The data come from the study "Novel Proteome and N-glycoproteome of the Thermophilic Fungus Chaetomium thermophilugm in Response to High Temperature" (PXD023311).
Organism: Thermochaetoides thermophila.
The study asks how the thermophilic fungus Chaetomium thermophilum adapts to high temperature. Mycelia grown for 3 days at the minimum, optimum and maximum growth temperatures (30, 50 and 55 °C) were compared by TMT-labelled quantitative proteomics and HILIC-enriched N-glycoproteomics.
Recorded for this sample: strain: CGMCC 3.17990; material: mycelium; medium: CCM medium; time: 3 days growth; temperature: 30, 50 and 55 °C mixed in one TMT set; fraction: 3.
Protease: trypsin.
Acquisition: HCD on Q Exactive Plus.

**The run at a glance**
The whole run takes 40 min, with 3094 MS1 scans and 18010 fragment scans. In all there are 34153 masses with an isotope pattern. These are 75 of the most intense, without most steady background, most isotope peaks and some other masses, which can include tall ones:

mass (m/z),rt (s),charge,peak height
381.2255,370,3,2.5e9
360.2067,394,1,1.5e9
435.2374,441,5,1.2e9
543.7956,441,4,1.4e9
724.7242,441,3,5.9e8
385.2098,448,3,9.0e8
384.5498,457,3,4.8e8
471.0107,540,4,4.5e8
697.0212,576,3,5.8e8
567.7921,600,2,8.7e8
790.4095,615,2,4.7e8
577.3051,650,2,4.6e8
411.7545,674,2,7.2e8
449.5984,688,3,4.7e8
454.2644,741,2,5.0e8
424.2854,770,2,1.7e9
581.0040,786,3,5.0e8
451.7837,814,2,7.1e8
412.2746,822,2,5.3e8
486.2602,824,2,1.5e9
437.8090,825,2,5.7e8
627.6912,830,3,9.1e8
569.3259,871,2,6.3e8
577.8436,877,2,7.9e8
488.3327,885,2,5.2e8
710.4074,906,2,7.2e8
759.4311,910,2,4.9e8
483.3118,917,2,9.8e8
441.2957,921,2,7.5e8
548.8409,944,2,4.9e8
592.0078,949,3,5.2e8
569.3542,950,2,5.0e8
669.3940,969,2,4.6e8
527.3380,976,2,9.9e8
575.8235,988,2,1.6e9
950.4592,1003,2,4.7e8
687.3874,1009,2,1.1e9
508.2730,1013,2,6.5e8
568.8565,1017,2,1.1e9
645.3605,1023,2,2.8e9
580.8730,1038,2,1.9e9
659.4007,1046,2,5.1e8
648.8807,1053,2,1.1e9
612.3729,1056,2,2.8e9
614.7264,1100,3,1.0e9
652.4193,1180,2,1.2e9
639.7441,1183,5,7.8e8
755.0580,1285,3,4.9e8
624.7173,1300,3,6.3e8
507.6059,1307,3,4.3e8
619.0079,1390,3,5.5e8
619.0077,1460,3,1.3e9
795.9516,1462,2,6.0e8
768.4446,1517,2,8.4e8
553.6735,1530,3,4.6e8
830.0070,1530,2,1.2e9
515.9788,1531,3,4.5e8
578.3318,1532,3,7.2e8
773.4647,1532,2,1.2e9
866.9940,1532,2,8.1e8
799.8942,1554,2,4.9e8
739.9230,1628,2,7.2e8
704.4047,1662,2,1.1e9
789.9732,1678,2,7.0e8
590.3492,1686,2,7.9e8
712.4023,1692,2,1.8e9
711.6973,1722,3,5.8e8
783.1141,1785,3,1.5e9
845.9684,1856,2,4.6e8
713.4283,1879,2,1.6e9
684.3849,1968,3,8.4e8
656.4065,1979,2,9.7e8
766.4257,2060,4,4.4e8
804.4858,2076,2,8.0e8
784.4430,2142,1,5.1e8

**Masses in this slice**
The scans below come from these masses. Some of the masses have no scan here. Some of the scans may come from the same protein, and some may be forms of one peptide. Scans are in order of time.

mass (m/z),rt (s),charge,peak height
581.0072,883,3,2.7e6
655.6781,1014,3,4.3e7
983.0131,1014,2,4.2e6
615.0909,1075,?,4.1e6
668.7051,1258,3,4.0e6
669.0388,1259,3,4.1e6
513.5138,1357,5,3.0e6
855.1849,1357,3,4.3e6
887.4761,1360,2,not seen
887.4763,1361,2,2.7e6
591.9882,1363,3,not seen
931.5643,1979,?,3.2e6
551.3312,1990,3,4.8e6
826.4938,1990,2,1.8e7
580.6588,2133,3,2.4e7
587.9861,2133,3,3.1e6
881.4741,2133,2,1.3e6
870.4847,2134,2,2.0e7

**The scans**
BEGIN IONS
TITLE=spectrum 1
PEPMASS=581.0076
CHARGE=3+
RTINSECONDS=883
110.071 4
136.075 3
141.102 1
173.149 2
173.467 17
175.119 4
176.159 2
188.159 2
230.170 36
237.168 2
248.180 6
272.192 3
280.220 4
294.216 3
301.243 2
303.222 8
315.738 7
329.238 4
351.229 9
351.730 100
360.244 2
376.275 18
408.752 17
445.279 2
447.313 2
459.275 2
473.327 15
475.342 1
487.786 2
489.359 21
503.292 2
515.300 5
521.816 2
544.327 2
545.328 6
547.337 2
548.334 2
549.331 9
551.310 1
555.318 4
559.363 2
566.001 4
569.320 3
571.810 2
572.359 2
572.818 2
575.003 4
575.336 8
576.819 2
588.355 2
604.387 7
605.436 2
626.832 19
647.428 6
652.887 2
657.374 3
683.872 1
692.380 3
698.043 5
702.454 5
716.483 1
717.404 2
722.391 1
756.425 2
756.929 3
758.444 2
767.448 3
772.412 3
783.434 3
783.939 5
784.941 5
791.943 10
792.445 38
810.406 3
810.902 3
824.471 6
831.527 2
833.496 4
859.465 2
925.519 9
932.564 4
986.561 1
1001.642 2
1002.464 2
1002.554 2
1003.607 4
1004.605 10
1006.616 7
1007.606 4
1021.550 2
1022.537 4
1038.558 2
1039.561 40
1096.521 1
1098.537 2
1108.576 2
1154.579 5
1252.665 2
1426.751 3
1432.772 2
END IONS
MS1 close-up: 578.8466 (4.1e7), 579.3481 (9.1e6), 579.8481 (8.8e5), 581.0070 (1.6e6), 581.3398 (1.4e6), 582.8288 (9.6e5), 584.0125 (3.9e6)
Candidate sequences:
1) (tmt)-K(tmt)N(deam)NTGYDLK(tmt) 99%
Protein: D-2-hydroxyglutarate dehydrogenase, mitochondrial (CTHT_0069840, G0SHF5, Chaetomium thermophilum)
Fragment matches:
136.075 → imm. Y
230.170 → whole tag
294.216 → b1++
351.730 → b2++
376.275 → y1+
408.752 → b3++
459.275 → b4++
487.786 → b5++
489.359 → y2+
569.320 → b6++
575.003 → prec-H2O+++
575.336 → prec-NH3+++
604.387 → y3+
626.832 → b7++
702.454 → b2+
767.448 → y4+
824.471 → y5+
925.519 → y6+
1021.550 → y7-H2O+
1022.537 → y7-NH3+
1039.561 → y7+
1154.579 → y8+
1252.665 → b7+

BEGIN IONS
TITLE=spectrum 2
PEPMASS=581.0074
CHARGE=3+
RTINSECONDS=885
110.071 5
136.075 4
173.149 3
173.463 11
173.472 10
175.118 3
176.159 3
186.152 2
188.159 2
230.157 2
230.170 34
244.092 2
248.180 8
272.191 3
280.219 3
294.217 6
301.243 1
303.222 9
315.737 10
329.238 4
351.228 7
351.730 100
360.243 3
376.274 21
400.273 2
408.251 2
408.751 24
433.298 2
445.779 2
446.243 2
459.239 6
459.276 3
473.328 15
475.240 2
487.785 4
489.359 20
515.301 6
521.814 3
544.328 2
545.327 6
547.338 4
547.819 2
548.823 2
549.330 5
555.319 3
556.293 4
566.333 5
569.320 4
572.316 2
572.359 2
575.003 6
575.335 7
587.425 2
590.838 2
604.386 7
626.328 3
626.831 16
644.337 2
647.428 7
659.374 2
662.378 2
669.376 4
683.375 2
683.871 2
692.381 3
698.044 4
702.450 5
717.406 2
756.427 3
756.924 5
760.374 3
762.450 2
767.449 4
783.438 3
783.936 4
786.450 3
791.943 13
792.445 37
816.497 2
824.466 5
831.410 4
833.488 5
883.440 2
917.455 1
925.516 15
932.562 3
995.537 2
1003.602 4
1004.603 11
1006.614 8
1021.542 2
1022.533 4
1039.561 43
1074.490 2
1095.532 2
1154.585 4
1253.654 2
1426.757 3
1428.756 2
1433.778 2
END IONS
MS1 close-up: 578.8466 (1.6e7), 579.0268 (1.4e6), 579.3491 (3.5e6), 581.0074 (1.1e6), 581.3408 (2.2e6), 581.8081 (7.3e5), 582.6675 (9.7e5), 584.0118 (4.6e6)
The same precursor as scan 1 and at about the same time. Recurring here: scan 1's y1+, y2+, y3+, y4+, y5+, y6+, y7+ and y8+.
Candidate sequences:
1) (tmt)-K(tmt)N(deam)NTGYDLK(tmt) 99%
Protein: D-2-hydroxyglutarate dehydrogenase, mitochondrial (CTHT_0069840, G0SHF5, Chaetomium thermophilum)
Fragment matches:
136.075 → imm. Y
230.170 → whole tag
294.217 → b1++
351.730 → b2++
376.274 → y1+
408.751 → b3++
459.276 → b4++
487.785 → b5++
489.359 → y2+
569.320 → b6++
575.003 → prec-H2O+++
575.335 → prec-NH3+++
587.425 → b1+
604.386 → y3+
626.831 → b7++
683.375 → b8++
683.871 → b8++ isotope
702.450 → b2+
767.449 → y4+
816.497 → b3+
824.466 → y5+
925.516 → y6+
1021.542 → y7-H2O+
1022.533 → y7-NH3+
1039.561 → y7+
1154.585 → y8+

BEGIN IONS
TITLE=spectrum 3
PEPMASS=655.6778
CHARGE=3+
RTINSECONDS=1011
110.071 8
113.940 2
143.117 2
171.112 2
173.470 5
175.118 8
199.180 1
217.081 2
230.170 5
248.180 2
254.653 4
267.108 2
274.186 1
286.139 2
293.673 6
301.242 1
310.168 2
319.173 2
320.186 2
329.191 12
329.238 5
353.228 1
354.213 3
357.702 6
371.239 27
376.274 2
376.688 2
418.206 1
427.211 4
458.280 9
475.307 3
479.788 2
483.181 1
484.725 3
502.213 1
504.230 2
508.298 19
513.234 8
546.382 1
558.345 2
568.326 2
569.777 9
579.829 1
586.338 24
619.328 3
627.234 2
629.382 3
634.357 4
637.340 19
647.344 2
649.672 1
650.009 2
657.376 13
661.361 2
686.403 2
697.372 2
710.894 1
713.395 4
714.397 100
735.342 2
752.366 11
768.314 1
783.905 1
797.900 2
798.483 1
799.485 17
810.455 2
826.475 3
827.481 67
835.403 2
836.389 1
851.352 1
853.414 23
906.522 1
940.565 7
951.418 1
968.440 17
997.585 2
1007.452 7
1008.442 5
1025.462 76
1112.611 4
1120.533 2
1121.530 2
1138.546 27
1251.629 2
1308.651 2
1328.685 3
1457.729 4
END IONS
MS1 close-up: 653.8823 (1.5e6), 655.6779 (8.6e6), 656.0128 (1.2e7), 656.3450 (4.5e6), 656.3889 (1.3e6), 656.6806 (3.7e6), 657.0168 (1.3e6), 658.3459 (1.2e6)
Candidate sequences:
1) (tmt)-VEQAGLLGDTDEHPVR 99%
Protein: D-2-hydroxyglutarate dehydrogenase, mitochondrial (CTHT_0069840, G0SHF5, Chaetomium thermophilum)
Fragment matches:
110.071 → imm. H
143.117 → int(GL-CO)
171.112 → int(GL)
175.118 → y1+
217.081 → int(DT)
230.170 → whole tag
254.653 → y4++
267.108 → int(EH)
274.186 → y2+
286.139 → int(LGD)
301.242 → a1+
310.168 → y5-H2O++
319.173 → y5++
329.238 → b1+
353.228 → y3-H2O+
354.213 → y3-NH3+
371.239 → y3+
376.688 → y6++
418.206 → y7-H2O++
427.211 → y7++
458.280 → b2+
483.181 → int(TDEH)
484.725 → y8++
504.230 → y9-H2O++
508.298 → y4+
513.234 → y9++
558.345 → a3+
568.326 → b3-H2O+
569.777 → y10++
586.338 → b3+
619.328 → y5-H2O+
629.382 → a4+
637.340 → y5+
649.672 → prec-H2O+++
650.009 → prec-NH3+++
657.376 → b4+
686.403 → a5+
697.372 → b5-NH3+
714.397 → b5+
735.342 → y6-NH3+
752.366 → y6+
797.900 → b13++
799.485 → a6+
810.455 → b6-NH3+
827.481 → b6+
835.403 → y7-H2O+
836.389 → y7-NH3+
853.414 → y7+
940.565 → b7+
951.418 → y8-NH3+
968.440 → y8+
997.585 → b8+
1007.452 → y9-H2O+
1008.442 → y9-NH3+
1025.462 → y9+
1112.611 → b9+
1120.533 → y10-H2O+
1121.530 → y10-NH3+
1138.546 → y10+
1251.629 → y11+
1308.651 → y12+
1328.685 → b11+
1457.729 → b12+

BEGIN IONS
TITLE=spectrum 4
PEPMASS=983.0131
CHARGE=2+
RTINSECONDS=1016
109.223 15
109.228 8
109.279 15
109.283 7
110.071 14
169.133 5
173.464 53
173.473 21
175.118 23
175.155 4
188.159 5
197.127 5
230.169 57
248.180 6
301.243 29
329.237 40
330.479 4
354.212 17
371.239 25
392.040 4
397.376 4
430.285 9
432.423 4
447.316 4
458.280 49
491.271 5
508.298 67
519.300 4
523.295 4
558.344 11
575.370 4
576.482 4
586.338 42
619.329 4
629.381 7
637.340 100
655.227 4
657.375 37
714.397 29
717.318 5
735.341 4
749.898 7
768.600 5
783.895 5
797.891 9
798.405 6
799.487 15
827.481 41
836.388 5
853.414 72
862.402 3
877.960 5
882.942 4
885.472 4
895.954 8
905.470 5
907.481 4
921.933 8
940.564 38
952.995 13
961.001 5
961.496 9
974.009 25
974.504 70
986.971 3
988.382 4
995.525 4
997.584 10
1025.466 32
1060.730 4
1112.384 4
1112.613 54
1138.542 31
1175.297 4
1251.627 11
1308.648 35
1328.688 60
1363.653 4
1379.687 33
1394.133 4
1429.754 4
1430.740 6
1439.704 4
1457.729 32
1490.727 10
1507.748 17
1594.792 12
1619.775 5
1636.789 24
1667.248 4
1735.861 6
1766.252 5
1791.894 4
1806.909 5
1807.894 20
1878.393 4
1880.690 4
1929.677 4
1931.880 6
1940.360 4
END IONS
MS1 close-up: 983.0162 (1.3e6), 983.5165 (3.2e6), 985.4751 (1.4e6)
Same neutral mass as scan 3, in a different charge state and at about the same time. Shared peaks include that scan's y3+, y4+, y5+, y7+, y9+, y10+, y11+ and y12+.
Candidate sequences:
1) (tmt)-VEQAGLLGDTDEHPVR 99%
Protein: D-2-hydroxyglutarate dehydrogenase, mitochondrial (CTHT_0069840, G0SHF5, Chaetomium thermophilum)
Fragment matches:
110.071 → imm. H
169.133 → int(PV-CO)
175.118 → y1+
197.127 → int(PV)
230.169 → whole tag
301.243 → a1+
329.237 → b1+
354.212 → y3-NH3+
371.239 → y3+
430.285 → a2+
458.280 → b2+
491.271 → y4-NH3+
508.298 → y4+
558.344 → a3+
586.338 → b3+
619.329 → y5-H2O+
629.381 → a4+
637.340 → y5+
657.375 → b4+
714.397 → b5+
735.341 → y6-NH3+
797.891 → b13++
799.487 → a6+
827.481 → b6+
836.388 → y7-NH3+
853.414 → y7+
895.954 → b15++
940.564 → b7+
974.009 → prec-H2O++
974.504 → prec-NH3++
997.584 → b8+
1025.466 → y9+
1112.613 → b9+
1138.542 → y10+
1251.627 → y11+
1308.648 → y12+
1328.688 → b11+
1379.687 → y13+
1457.729 → b12+
1490.727 → y14-NH3+
1507.748 → y14+
1594.792 → b13+
1619.775 → y15-NH3+
1636.789 → y15+

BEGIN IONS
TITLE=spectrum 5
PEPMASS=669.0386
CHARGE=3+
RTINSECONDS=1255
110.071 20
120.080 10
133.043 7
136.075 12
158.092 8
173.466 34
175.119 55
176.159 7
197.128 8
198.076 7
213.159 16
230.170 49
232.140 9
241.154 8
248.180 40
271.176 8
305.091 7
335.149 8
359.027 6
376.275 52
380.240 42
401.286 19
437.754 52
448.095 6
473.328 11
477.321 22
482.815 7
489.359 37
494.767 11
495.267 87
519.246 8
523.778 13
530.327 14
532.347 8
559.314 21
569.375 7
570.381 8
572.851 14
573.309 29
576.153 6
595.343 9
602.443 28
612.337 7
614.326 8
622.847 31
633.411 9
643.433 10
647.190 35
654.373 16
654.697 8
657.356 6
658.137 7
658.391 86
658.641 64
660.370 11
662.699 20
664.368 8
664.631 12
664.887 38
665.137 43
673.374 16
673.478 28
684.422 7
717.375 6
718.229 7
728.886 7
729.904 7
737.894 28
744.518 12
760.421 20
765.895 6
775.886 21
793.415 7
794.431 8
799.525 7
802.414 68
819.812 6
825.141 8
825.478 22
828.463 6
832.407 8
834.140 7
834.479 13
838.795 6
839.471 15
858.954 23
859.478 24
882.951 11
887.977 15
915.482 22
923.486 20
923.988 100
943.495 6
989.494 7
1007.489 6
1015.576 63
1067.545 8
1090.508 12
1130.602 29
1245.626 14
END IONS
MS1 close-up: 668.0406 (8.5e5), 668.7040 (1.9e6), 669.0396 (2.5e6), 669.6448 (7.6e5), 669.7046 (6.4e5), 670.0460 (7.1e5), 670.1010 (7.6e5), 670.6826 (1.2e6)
Candidate sequences:
1) (tmt)-GK(tmt)DDDGVVTEELLR at M+1 99%
Protein: hydroxyacylglutathione hydrolase (CTHT_0066070, G0SGE8, Chaetomium thermophilum)
Fragment matches:
158.092 → y1-NH3+
175.119 → y1+
230.170 → whole tag
271.176 → y2-NH3+
380.240 → b3++
401.286 → y3+
437.754 → b4++
495.267 → b5++
523.778 → b6++
530.327 → y4+
573.309 → b7++
614.326 → b8-NH3++
622.847 → b8++
662.699 → prec-H2O+++
664.368 → b9-H2O++
673.374 → b9++
728.886 → b10-H2O++
737.894 → b10++
760.421 → y6+
793.415 → b11-H2O++
802.414 → b11++
858.954 → b12++
859.478 → y7+
1015.576 → y9+
1130.602 → y10+
1245.626 → y11+

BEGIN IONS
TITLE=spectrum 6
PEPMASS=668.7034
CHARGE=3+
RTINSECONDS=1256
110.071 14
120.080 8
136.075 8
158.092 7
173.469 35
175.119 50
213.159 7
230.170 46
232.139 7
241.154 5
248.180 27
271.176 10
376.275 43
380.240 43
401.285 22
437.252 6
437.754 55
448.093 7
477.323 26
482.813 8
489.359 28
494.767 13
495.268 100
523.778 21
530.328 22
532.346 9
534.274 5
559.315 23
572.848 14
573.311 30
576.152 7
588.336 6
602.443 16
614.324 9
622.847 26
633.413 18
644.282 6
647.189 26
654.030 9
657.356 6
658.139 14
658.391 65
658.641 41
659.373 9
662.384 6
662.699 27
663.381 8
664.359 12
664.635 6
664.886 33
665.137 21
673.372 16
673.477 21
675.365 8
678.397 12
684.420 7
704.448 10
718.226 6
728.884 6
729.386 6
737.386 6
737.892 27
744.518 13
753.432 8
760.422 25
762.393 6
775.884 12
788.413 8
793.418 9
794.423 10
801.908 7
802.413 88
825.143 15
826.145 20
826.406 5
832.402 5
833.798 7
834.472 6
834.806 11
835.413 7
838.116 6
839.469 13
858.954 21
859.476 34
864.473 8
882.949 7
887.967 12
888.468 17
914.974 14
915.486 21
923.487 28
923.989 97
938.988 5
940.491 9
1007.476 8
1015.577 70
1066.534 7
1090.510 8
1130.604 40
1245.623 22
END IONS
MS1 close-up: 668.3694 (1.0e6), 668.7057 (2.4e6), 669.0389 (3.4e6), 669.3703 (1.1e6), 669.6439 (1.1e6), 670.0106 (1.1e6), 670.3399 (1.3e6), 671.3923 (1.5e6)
Candidate sequences:
1) (tmt)-GK(tmt)DDDGVVTEELLR 99%
Protein: hydroxyacylglutathione hydrolase (CTHT_0066070, G0SGE8, Chaetomium thermophilum)
Fragment matches:
158.092 → y1-NH3+
175.119 → y1+
230.170 → whole tag
271.176 → y2-NH3+
380.240 → b3++
401.285 → y3+
437.754 → b4++
495.268 → b5++
523.778 → b6++
530.328 → y4+
573.311 → b7++
622.847 → b8++
659.373 → y5+
662.699 → prec-H2O+++
664.359 → b9-H2O++
673.372 → b9++
728.884 → b10-H2O++
729.386 → b10-H2O++ isotope
737.892 → b10++
760.422 → y6+
802.413 → b11++
858.954 → b12++
1015.577 → y9+
1130.604 → y10+
1245.623 → y11+

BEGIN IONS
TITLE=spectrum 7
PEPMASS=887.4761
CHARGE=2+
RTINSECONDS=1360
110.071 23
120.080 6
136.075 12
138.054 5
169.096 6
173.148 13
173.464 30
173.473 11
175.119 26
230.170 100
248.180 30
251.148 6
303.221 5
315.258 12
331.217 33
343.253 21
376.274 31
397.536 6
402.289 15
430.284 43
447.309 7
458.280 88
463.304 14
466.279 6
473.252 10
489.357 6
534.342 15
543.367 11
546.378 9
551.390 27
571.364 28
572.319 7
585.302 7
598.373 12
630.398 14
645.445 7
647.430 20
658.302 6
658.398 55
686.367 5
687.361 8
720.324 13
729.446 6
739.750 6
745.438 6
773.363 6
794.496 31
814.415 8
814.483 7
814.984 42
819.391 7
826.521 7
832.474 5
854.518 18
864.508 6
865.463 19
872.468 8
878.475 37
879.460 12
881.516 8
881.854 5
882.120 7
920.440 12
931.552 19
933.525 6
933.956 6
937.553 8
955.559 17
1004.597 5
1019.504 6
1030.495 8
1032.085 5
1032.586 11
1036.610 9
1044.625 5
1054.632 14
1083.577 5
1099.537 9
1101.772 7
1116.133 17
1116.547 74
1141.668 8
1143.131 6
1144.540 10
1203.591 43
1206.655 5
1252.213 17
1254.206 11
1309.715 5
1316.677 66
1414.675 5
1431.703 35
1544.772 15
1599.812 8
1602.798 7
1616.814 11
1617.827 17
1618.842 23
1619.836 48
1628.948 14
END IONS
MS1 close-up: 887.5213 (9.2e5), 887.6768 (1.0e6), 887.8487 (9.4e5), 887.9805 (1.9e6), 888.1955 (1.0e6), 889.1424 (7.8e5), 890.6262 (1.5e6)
Candidate sequences:
1) (tmt)-LDLSPVTVSTNNER 99%
Protein: CMP/dCMP-type deaminase domain-containing protein (CTHT_0044570, G0S951, Chaetomium thermophilum)
Fragment matches:
175.119 → y1+
230.170 → whole tag
315.258 → a1+
343.253 → b1+
430.284 → a2+
458.280 → b2+
543.367 → a3+
571.364 → b3+
630.398 → a4+
658.398 → b4+
720.324 → y6+
819.391 → y7+
826.521 → a6+
854.518 → b6+
878.475 → prec-H2O++
920.440 → y8+
937.553 → b7-H2O+
955.559 → b7+
1019.504 → y9+
1036.610 → b8-H2O+
1054.632 → b8+
1099.537 → y10-NH3+
1141.668 → b9+
1203.591 → y11+
1316.677 → y12+
1414.675 → y13-NH3+
1431.703 → y13+

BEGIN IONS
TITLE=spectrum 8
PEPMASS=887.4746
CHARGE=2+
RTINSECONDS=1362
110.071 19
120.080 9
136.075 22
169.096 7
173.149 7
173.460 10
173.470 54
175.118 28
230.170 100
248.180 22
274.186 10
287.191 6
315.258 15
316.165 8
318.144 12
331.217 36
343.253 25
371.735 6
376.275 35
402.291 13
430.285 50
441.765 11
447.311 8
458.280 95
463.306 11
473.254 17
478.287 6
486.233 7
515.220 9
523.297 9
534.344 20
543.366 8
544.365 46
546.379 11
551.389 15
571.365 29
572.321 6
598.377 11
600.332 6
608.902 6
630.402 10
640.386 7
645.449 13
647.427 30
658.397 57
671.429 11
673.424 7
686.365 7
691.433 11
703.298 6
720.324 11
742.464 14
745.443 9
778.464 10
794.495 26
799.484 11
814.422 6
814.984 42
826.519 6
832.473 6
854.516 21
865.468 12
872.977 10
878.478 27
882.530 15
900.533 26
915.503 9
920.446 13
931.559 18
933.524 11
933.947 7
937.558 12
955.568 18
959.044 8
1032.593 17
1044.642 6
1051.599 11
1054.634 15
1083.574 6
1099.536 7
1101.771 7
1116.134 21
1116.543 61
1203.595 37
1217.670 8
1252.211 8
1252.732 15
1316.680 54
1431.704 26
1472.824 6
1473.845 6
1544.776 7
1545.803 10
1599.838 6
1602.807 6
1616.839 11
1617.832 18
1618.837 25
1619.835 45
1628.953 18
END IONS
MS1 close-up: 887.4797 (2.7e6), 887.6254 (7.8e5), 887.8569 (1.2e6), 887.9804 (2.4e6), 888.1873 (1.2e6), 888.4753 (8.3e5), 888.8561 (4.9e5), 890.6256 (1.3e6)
The same precursor as scan 7 and at about the same time. The peaks in common include scan 7's b7+, b8+, y1+, y6+, y8+, y11+, y12+ and y13+.
Candidate sequences:
1) (tmt)-LDLSPVTVSTNNER 90%
Protein: CMP/dCMP-type deaminase domain-containing protein (CTHT_0044570, G0S951, Chaetomium thermophilum)
Fragment matches:
175.118 → y1+
230.170 → whole tag
315.258 → a1+
343.253 → b1+
430.285 → a2+
458.280 → b2+
515.220 → y4-NH3+
543.366 → a3+
571.365 → b3+
630.402 → a4+
640.386 → b4-H2O+
658.397 → b4+
703.298 → y6-NH3+
720.324 → y6+
826.519 → a6+
854.516 → b6+
878.478 → prec-H2O++
920.446 → y8+
937.558 → b7-H2O+
955.568 → b7+
1054.634 → b8+
1099.536 → y10-NH3+
1203.595 → y11+
1316.680 → y12+
1431.704 → y13+
1599.838 → b13+

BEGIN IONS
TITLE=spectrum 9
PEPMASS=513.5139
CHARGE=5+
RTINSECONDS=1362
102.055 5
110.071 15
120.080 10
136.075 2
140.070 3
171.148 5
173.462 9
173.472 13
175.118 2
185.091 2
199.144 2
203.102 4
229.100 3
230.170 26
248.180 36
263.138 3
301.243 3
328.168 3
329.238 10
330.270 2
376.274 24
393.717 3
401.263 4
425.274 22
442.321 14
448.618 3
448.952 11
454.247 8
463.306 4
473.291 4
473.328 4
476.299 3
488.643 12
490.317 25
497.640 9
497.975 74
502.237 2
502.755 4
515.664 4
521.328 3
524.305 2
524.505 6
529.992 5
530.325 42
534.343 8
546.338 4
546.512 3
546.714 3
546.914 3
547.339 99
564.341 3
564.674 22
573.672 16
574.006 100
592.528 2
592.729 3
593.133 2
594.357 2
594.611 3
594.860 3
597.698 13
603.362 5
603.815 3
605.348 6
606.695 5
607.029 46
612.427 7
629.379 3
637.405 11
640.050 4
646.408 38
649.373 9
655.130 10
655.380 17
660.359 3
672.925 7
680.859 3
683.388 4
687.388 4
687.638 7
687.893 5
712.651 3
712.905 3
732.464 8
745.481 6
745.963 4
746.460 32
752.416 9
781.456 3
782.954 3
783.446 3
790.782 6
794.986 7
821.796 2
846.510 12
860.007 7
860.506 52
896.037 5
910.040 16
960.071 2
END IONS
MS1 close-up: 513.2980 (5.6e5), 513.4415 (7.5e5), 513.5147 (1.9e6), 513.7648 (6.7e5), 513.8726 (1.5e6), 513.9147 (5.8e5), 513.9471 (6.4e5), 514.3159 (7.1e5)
Candidate sequences:
1) (tmt)-VK(tmt)DK(tmt)DAFPMVVVGNK(tmt) 99%
Protein: Ras-like protein (CTHT_0039070, G0S3W0, Chaetomium thermophilum)
Fragment matches:
120.080 → imm. F
171.148 → int(VV-CO)
199.144 → int(VV)
229.100 → int(PM)
230.170 → whole tag
301.243 → a1+
328.168 → int(PMV)
329.238 → b1+
376.274 → y1+
401.263 → b3++
425.274 → b5+++
448.952 → b6+++
473.291 → y2-NH3+
490.317 → y2+
497.975 → b7+++
530.325 → b8+++
547.339 → y3+
574.006 → b9+++
607.029 → b10+++
629.379 → y4-NH3+
637.405 → b5++
640.050 → b11+++
646.408 → y4+
672.925 → b6++
745.481 → y5+
746.460 → b7++
794.986 → b8++
860.506 → b9++
910.040 → b10++

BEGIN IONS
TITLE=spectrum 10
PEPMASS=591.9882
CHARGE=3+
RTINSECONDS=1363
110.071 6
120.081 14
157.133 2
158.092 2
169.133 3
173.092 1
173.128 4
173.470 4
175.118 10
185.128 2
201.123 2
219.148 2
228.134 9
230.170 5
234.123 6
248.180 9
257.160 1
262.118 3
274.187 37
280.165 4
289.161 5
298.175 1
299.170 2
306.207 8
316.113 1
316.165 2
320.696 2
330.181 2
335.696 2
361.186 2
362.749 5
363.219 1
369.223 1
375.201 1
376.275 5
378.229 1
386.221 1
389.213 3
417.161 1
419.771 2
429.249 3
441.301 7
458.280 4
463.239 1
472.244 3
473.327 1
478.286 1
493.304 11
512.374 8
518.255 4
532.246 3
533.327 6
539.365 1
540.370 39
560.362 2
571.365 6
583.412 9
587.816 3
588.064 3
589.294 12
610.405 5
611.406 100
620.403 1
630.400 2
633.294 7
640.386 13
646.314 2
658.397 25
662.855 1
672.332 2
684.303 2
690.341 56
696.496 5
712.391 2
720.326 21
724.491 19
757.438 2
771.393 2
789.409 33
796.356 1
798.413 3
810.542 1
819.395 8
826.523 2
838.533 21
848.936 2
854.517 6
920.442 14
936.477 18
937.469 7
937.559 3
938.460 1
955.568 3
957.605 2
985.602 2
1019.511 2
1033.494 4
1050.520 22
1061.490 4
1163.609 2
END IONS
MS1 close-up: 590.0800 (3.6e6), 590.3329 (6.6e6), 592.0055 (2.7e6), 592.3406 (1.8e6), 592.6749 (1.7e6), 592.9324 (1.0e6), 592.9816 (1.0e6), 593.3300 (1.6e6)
Same neutral mass as scan 7, in a different charge state and at about the same time. Shared peaks include that scan's b4+, b6+, b7+, y1+, y6+, y7+, y8+ and y9+.
Candidate sequences:
1) (tmt)-LDLSPVTVSTNNER 99%
Protein: CMP/dCMP-type deaminase domain-containing protein (CTHT_0044570, G0S951, Chaetomium thermophilum)
Fragment matches:
158.092 → y1-NH3+
175.118 → y1+
230.170 → whole tag
458.280 → b2+
532.246 → y4+
571.365 → b3+
630.400 → a4+
633.294 → y5+
640.386 → b4-H2O+
658.397 → b4+
720.326 → y6+
819.395 → y7+
826.523 → a6+
854.517 → b6+
920.442 → y8+
937.559 → b7-H2O+
955.568 → b7+
1019.511 → y9+

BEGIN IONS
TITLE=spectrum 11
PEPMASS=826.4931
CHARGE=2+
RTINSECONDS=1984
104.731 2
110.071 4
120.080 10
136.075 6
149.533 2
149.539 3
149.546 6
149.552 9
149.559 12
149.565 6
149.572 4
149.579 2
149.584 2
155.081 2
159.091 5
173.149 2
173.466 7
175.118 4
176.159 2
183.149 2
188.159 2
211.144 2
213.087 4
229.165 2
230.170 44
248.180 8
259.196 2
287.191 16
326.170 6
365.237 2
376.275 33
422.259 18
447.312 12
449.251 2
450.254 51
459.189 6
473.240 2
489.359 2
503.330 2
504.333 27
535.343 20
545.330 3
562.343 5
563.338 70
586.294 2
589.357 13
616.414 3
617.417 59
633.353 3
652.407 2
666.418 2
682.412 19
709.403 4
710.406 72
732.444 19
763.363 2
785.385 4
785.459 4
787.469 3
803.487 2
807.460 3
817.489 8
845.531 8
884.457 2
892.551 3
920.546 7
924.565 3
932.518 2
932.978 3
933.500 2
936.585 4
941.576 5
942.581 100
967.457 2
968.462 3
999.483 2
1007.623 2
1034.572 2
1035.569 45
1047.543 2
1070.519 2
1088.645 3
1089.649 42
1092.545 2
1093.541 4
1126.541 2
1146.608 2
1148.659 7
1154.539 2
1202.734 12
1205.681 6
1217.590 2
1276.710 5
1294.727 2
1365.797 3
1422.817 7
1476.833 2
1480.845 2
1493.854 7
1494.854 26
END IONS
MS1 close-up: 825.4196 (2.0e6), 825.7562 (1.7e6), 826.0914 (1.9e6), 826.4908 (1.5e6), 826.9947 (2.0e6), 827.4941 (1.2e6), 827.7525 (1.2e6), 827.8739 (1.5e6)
Candidate sequences:
1) (tmt)-GYIFPLDLGAK(tmt) 99%
Protein: D-2-hydroxyglutarate dehydrogenase, mitochondrial (CTHT_0069840, G0SHF5, Chaetomium thermophilum)
Fragment matches:
120.080 → imm. F
136.075 → imm. Y
183.149 → int(PL-CO)
211.144 → int(PL)
230.170 → whole tag
259.196 → a1+
287.191 → b1+
326.170 → int(PLD)
376.275 → y1+
422.259 → a2+
447.312 → y2+
450.254 → b2+
473.240 → int(FPLD)
504.333 → y3+
535.343 → a3+
545.330 → y8++
563.338 → b3+
617.417 → y4+
682.412 → a4+
710.406 → b4+
732.444 → y5+
807.460 → b5+
817.489 → prec-H2O++
845.531 → y6+
892.551 → a6+
920.546 → b6+
924.565 → y7-H2O+
942.581 → y7+
1035.569 → b7+
1089.649 → y8+
1148.659 → b8+
1202.734 → y9+
1205.681 → b9+
1276.710 → b10+
1365.797 → y10+

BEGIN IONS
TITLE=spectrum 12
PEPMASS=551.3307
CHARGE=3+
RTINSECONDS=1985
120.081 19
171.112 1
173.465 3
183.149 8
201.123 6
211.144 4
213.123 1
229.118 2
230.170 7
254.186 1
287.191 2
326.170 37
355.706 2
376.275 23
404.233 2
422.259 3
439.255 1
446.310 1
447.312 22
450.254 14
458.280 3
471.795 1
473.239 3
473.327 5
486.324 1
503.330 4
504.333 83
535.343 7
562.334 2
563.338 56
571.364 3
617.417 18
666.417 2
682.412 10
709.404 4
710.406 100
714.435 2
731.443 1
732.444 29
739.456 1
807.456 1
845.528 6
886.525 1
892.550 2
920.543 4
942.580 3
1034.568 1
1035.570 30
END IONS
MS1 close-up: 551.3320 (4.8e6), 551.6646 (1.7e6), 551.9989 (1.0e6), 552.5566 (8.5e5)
Same neutral mass as scan 11, in a different charge state and at about the same time. Shared peaks include that scan's b7+, y1+, y2+, y3+, y4+, y5+, y6+ and y7+.
Candidate sequences:
1) (tmt)-GYIFPLDLGAK(tmt) 99%
Protein: D-2-hydroxyglutarate dehydrogenase, mitochondrial (CTHT_0069840, G0SHF5, Chaetomium thermophilum)
Fragment matches:
120.081 → imm. F
171.112 → int(LG)
183.149 → int(PL-CO)
201.123 → int(LD-CO)
211.144 → int(PL)
229.118 → int(LD)
230.170 → whole tag
287.191 → b1+
326.170 → int(PLD)
376.275 → y1+
422.259 → a2+
439.255 → int(PLDL)
447.312 → y2+
450.254 → b2+
471.795 → y7++
473.239 → int(FPLD)
486.324 → y3-H2O+
504.333 → y3+
535.343 → a3+
563.338 → b3+
617.417 → y4+
682.412 → a4+
710.406 → b4+
714.435 → y5-H2O+
732.444 → y5+
807.456 → b5+
845.528 → y6+
892.550 → a6+
920.543 → b6+
942.580 → y7+
1035.570 → b7+

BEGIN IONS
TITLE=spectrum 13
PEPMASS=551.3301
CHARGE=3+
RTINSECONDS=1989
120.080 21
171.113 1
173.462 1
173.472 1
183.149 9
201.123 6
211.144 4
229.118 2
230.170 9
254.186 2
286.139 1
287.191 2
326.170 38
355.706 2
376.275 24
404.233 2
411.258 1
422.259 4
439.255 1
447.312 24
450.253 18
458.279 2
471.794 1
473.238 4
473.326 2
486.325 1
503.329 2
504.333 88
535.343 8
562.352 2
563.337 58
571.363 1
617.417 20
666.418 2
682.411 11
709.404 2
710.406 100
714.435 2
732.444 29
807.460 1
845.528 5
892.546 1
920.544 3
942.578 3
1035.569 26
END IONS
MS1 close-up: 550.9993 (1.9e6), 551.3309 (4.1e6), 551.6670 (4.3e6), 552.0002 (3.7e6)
Same precursor as scan 12 and at about the same time. Shared peaks include scan 12's y1+, y2+, y3+, y4+, y5+, y6+, y7+ and y7++.
Candidate sequences:
1) (tmt)-GYIFPLDLGAK(tmt) 99%
Protein: D-2-hydroxyglutarate dehydrogenase, mitochondrial (CTHT_0069840, G0SHF5, Chaetomium thermophilum)
Fragment matches:
120.080 → imm. F
171.113 → int(LG)
183.149 → int(PL-CO)
201.123 → int(LD-CO)
211.144 → int(PL)
229.118 → int(LD)
230.170 → whole tag
286.139 → int(DLG)
287.191 → b1+
326.170 → int(PLD)
376.275 → y1+
422.259 → a2+
439.255 → int(PLDL)
447.312 → y2+
450.253 → b2+
471.794 → y7++
473.238 → int(FPLD)
486.325 → y3-H2O+
504.333 → y3+
535.343 → a3+
563.337 → b3+
617.417 → y4+
682.411 → a4+
710.406 → b4+
714.435 → y5-H2O+
732.444 → y5+
807.460 → b5+
845.528 → y6+
892.546 → a6+
920.544 → b6+
942.578 → y7+
1035.569 → b7+

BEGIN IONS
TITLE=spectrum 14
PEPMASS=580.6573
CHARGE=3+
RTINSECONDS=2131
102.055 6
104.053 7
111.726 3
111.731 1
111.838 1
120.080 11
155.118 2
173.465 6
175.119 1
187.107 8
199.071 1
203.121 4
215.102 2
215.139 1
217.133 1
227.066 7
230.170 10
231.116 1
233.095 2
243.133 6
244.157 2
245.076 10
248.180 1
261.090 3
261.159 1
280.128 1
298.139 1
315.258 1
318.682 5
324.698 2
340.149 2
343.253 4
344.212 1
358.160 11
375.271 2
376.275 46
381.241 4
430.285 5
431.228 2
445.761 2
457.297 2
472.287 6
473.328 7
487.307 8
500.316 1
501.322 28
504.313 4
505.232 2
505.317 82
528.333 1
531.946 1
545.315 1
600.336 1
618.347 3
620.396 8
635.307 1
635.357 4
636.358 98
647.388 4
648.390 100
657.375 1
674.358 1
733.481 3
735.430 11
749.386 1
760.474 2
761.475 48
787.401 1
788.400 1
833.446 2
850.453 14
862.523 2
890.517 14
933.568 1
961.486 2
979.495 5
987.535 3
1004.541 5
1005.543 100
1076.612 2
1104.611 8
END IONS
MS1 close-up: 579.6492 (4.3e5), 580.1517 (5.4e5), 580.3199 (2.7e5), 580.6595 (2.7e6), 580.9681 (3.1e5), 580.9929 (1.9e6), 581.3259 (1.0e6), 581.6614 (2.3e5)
Candidate sequences:
1) (tmt)-LSAFLEDVMEK(tmt) 99%
Protein: D-2-hydroxyglutarate dehydrogenase, mitochondrial (CTHT_0069840, G0SHF5, Chaetomium thermophilum)
Fragment matches:
102.055 → imm. E
104.053 → imm. M
120.080 → imm. F
187.107 → int(DV-CO)
203.121 → int(VM-CO)
215.102 → int(DV)
215.139 → int(LE-CO)
227.066 → int(ED-H2O)
230.170 → whole tag
231.116 → int(VM)
233.095 → int(ME-CO)
243.133 → int(LE)
244.157 → y2-H2O++
245.076 → int(ED)
261.090 → int(ME)
261.159 → int(FL)
315.258 → a1+
318.682 → y3++
340.149 → int(LED-H2O)
343.253 → b1+
358.160 → int(LED)
376.275 → y1+
430.285 → b2+
473.328 → a3+
487.307 → y2-H2O+
501.322 → b3+
505.232 → int(FLED)
505.317 → y2+
618.347 → y3-H2O+
620.396 → a4+
636.358 → y3+
648.390 → b4+
733.481 → a5+
735.430 → y4+
761.475 → b5+
850.453 → y5+
862.523 → a6+
890.517 → b6+
961.486 → y6-H2O+
979.495 → y6+
987.535 → b7-H2O+
1005.543 → b7+
1076.612 → a8+
1104.611 → b8+

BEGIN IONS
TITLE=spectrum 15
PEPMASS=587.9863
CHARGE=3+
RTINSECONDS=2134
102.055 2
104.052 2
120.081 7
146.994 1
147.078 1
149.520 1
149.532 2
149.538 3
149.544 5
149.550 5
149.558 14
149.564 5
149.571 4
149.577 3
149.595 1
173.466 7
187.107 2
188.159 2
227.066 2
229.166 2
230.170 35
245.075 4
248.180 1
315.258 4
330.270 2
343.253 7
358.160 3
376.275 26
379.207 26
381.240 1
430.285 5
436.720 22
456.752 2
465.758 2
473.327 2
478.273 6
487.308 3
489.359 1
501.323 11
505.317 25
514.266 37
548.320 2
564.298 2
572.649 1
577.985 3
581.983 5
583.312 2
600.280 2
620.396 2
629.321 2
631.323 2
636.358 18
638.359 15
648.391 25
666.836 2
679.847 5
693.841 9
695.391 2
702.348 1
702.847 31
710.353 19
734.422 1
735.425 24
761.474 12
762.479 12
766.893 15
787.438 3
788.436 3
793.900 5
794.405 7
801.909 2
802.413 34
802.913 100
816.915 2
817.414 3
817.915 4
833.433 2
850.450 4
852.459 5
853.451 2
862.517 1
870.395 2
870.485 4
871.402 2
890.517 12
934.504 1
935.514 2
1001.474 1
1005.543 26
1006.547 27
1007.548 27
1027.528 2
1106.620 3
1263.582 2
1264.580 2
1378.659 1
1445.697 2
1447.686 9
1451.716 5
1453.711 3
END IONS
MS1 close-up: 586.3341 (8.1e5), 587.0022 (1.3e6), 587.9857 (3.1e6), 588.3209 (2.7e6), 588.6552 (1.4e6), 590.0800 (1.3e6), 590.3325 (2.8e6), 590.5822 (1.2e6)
Compared with scan 14, this peptide measures about 21.99 Da heavier. The peaks in common include scan 14's b3+, b4+, b5+, b6+, y1+, y2+, y3+ and y4+. Moved by the same mass: scan 14's b7+ to 1027.528, y6+ to 1001.474.
Candidate sequences:
1) (tmt)-LSAFLEDVMEK(tmt), carrying a sodium ion in place of a proton (+21.982 Da) at an undetermined site 90%
Protein: D-2-hydroxyglutarate dehydrogenase, mitochondrial (CTHT_0069840, G0SHF5, Chaetomium thermophilum)
Fragment matches:
102.055 → imm. E
104.052 → imm. M
120.081 → imm. F
230.170 → whole tag
315.258 → a1+
343.253 → b1+
376.275 → y1+
430.285 → b2+
436.720 → y5++
473.327 → a3+
487.308 → y2-H2O+
501.323 → b3+
505.317 → y2+
581.983 → prec-H2O+++
620.396 → a4+
631.323 → y8++
636.358 → y3+
648.391 → b4+
666.836 → y9++
710.353 → y10++
735.425 → y4+
761.474 → b5+
862.517 → a6+
890.517 → b6+
1001.474 → y6+
1027.528 → b7+

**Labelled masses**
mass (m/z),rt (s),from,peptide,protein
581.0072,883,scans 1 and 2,(tmt)-K(tmt)N(deam)NTGYDLK(tmt),"D-2-hydroxyglutarate dehydrogenase, mitochondrial (G0SHF5)"
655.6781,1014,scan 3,(tmt)-VEQAGLLGDTDEHPVR,"D-2-hydroxyglutarate dehydrogenase, mitochondrial (G0SHF5)"
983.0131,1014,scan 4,(tmt)-VEQAGLLGDTDEHPVR,"D-2-hydroxyglutarate dehydrogenase, mitochondrial (G0SHF5)"
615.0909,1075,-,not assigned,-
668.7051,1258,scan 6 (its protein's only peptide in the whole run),(tmt)-GK(tmt)DDDGVVTEELLR,hydroxyacylglutathione hydrolase (G0SGE8) (rests on one peptide)
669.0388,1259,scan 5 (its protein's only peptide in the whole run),(tmt)-GK(tmt)DDDGVVTEELLR at M+1,hydroxyacylglutathione hydrolase (G0SGE8) (rests on one peptide)
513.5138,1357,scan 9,(tmt)-VK(tmt)DK(tmt)DAFPMVVVGNK(tmt),Ras-like protein (G0S3W0)
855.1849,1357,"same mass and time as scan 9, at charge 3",(tmt)-VK(tmt)DK(tmt)DAFPMVVVGNK(tmt),Ras-like protein (G0S3W0)
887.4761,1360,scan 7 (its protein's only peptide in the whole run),(tmt)-LDLSPVTVSTNNER,CMP/dCMP-type deaminase domain-containing protein (G0S951) (rests on one peptide)
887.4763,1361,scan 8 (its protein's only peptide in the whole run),(tmt)-LDLSPVTVSTNNER,CMP/dCMP-type deaminase domain-containing protein (G0S951) (rests on one peptide)
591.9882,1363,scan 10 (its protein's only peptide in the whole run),(tmt)-LDLSPVTVSTNNER,CMP/dCMP-type deaminase domain-containing protein (G0S951) (rests on one peptide)
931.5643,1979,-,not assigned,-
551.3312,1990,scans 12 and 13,(tmt)-GYIFPLDLGAK(tmt),"D-2-hydroxyglutarate dehydrogenase, mitochondrial (G0SHF5)"
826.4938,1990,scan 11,(tmt)-GYIFPLDLGAK(tmt),"D-2-hydroxyglutarate dehydrogenase, mitochondrial (G0SHF5)"
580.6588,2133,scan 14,(tmt)-LSAFLEDVMEK(tmt),"D-2-hydroxyglutarate dehydrogenase, mitochondrial (G0SHF5)"
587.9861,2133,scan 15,"(tmt)-LSAFLEDVMEK(tmt) and a sodium ion in place of a proton (+21.982 Da), position not fixed by the fragments","D-2-hydroxyglutarate dehydrogenase, mitochondrial (G0SHF5)"
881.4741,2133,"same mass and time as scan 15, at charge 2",(tmt)-LSAFLEDVMEK(tmt) with a sodium ion in place of a proton (+21.982 Da); the site is not settled,"D-2-hydroxyglutarate dehydrogenase, mitochondrial (G0SHF5)"
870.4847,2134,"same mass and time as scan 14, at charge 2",(tmt)-LSAFLEDVMEK(tmt),"D-2-hydroxyglutarate dehydrogenase, mitochondrial (G0SHF5)"

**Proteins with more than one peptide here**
- Scans 1, 2, 3, 4, 11, 12, 13, 14 and 15: 4 peptides of D-2-hydroxyglutarate dehydrogenase, mitochondrial (CTHT_0069840, G0SHF5, Chaetomium thermophilum). These scans cover residues 209-219, 268-276, 379-389 and 447-462 of its 545 residues.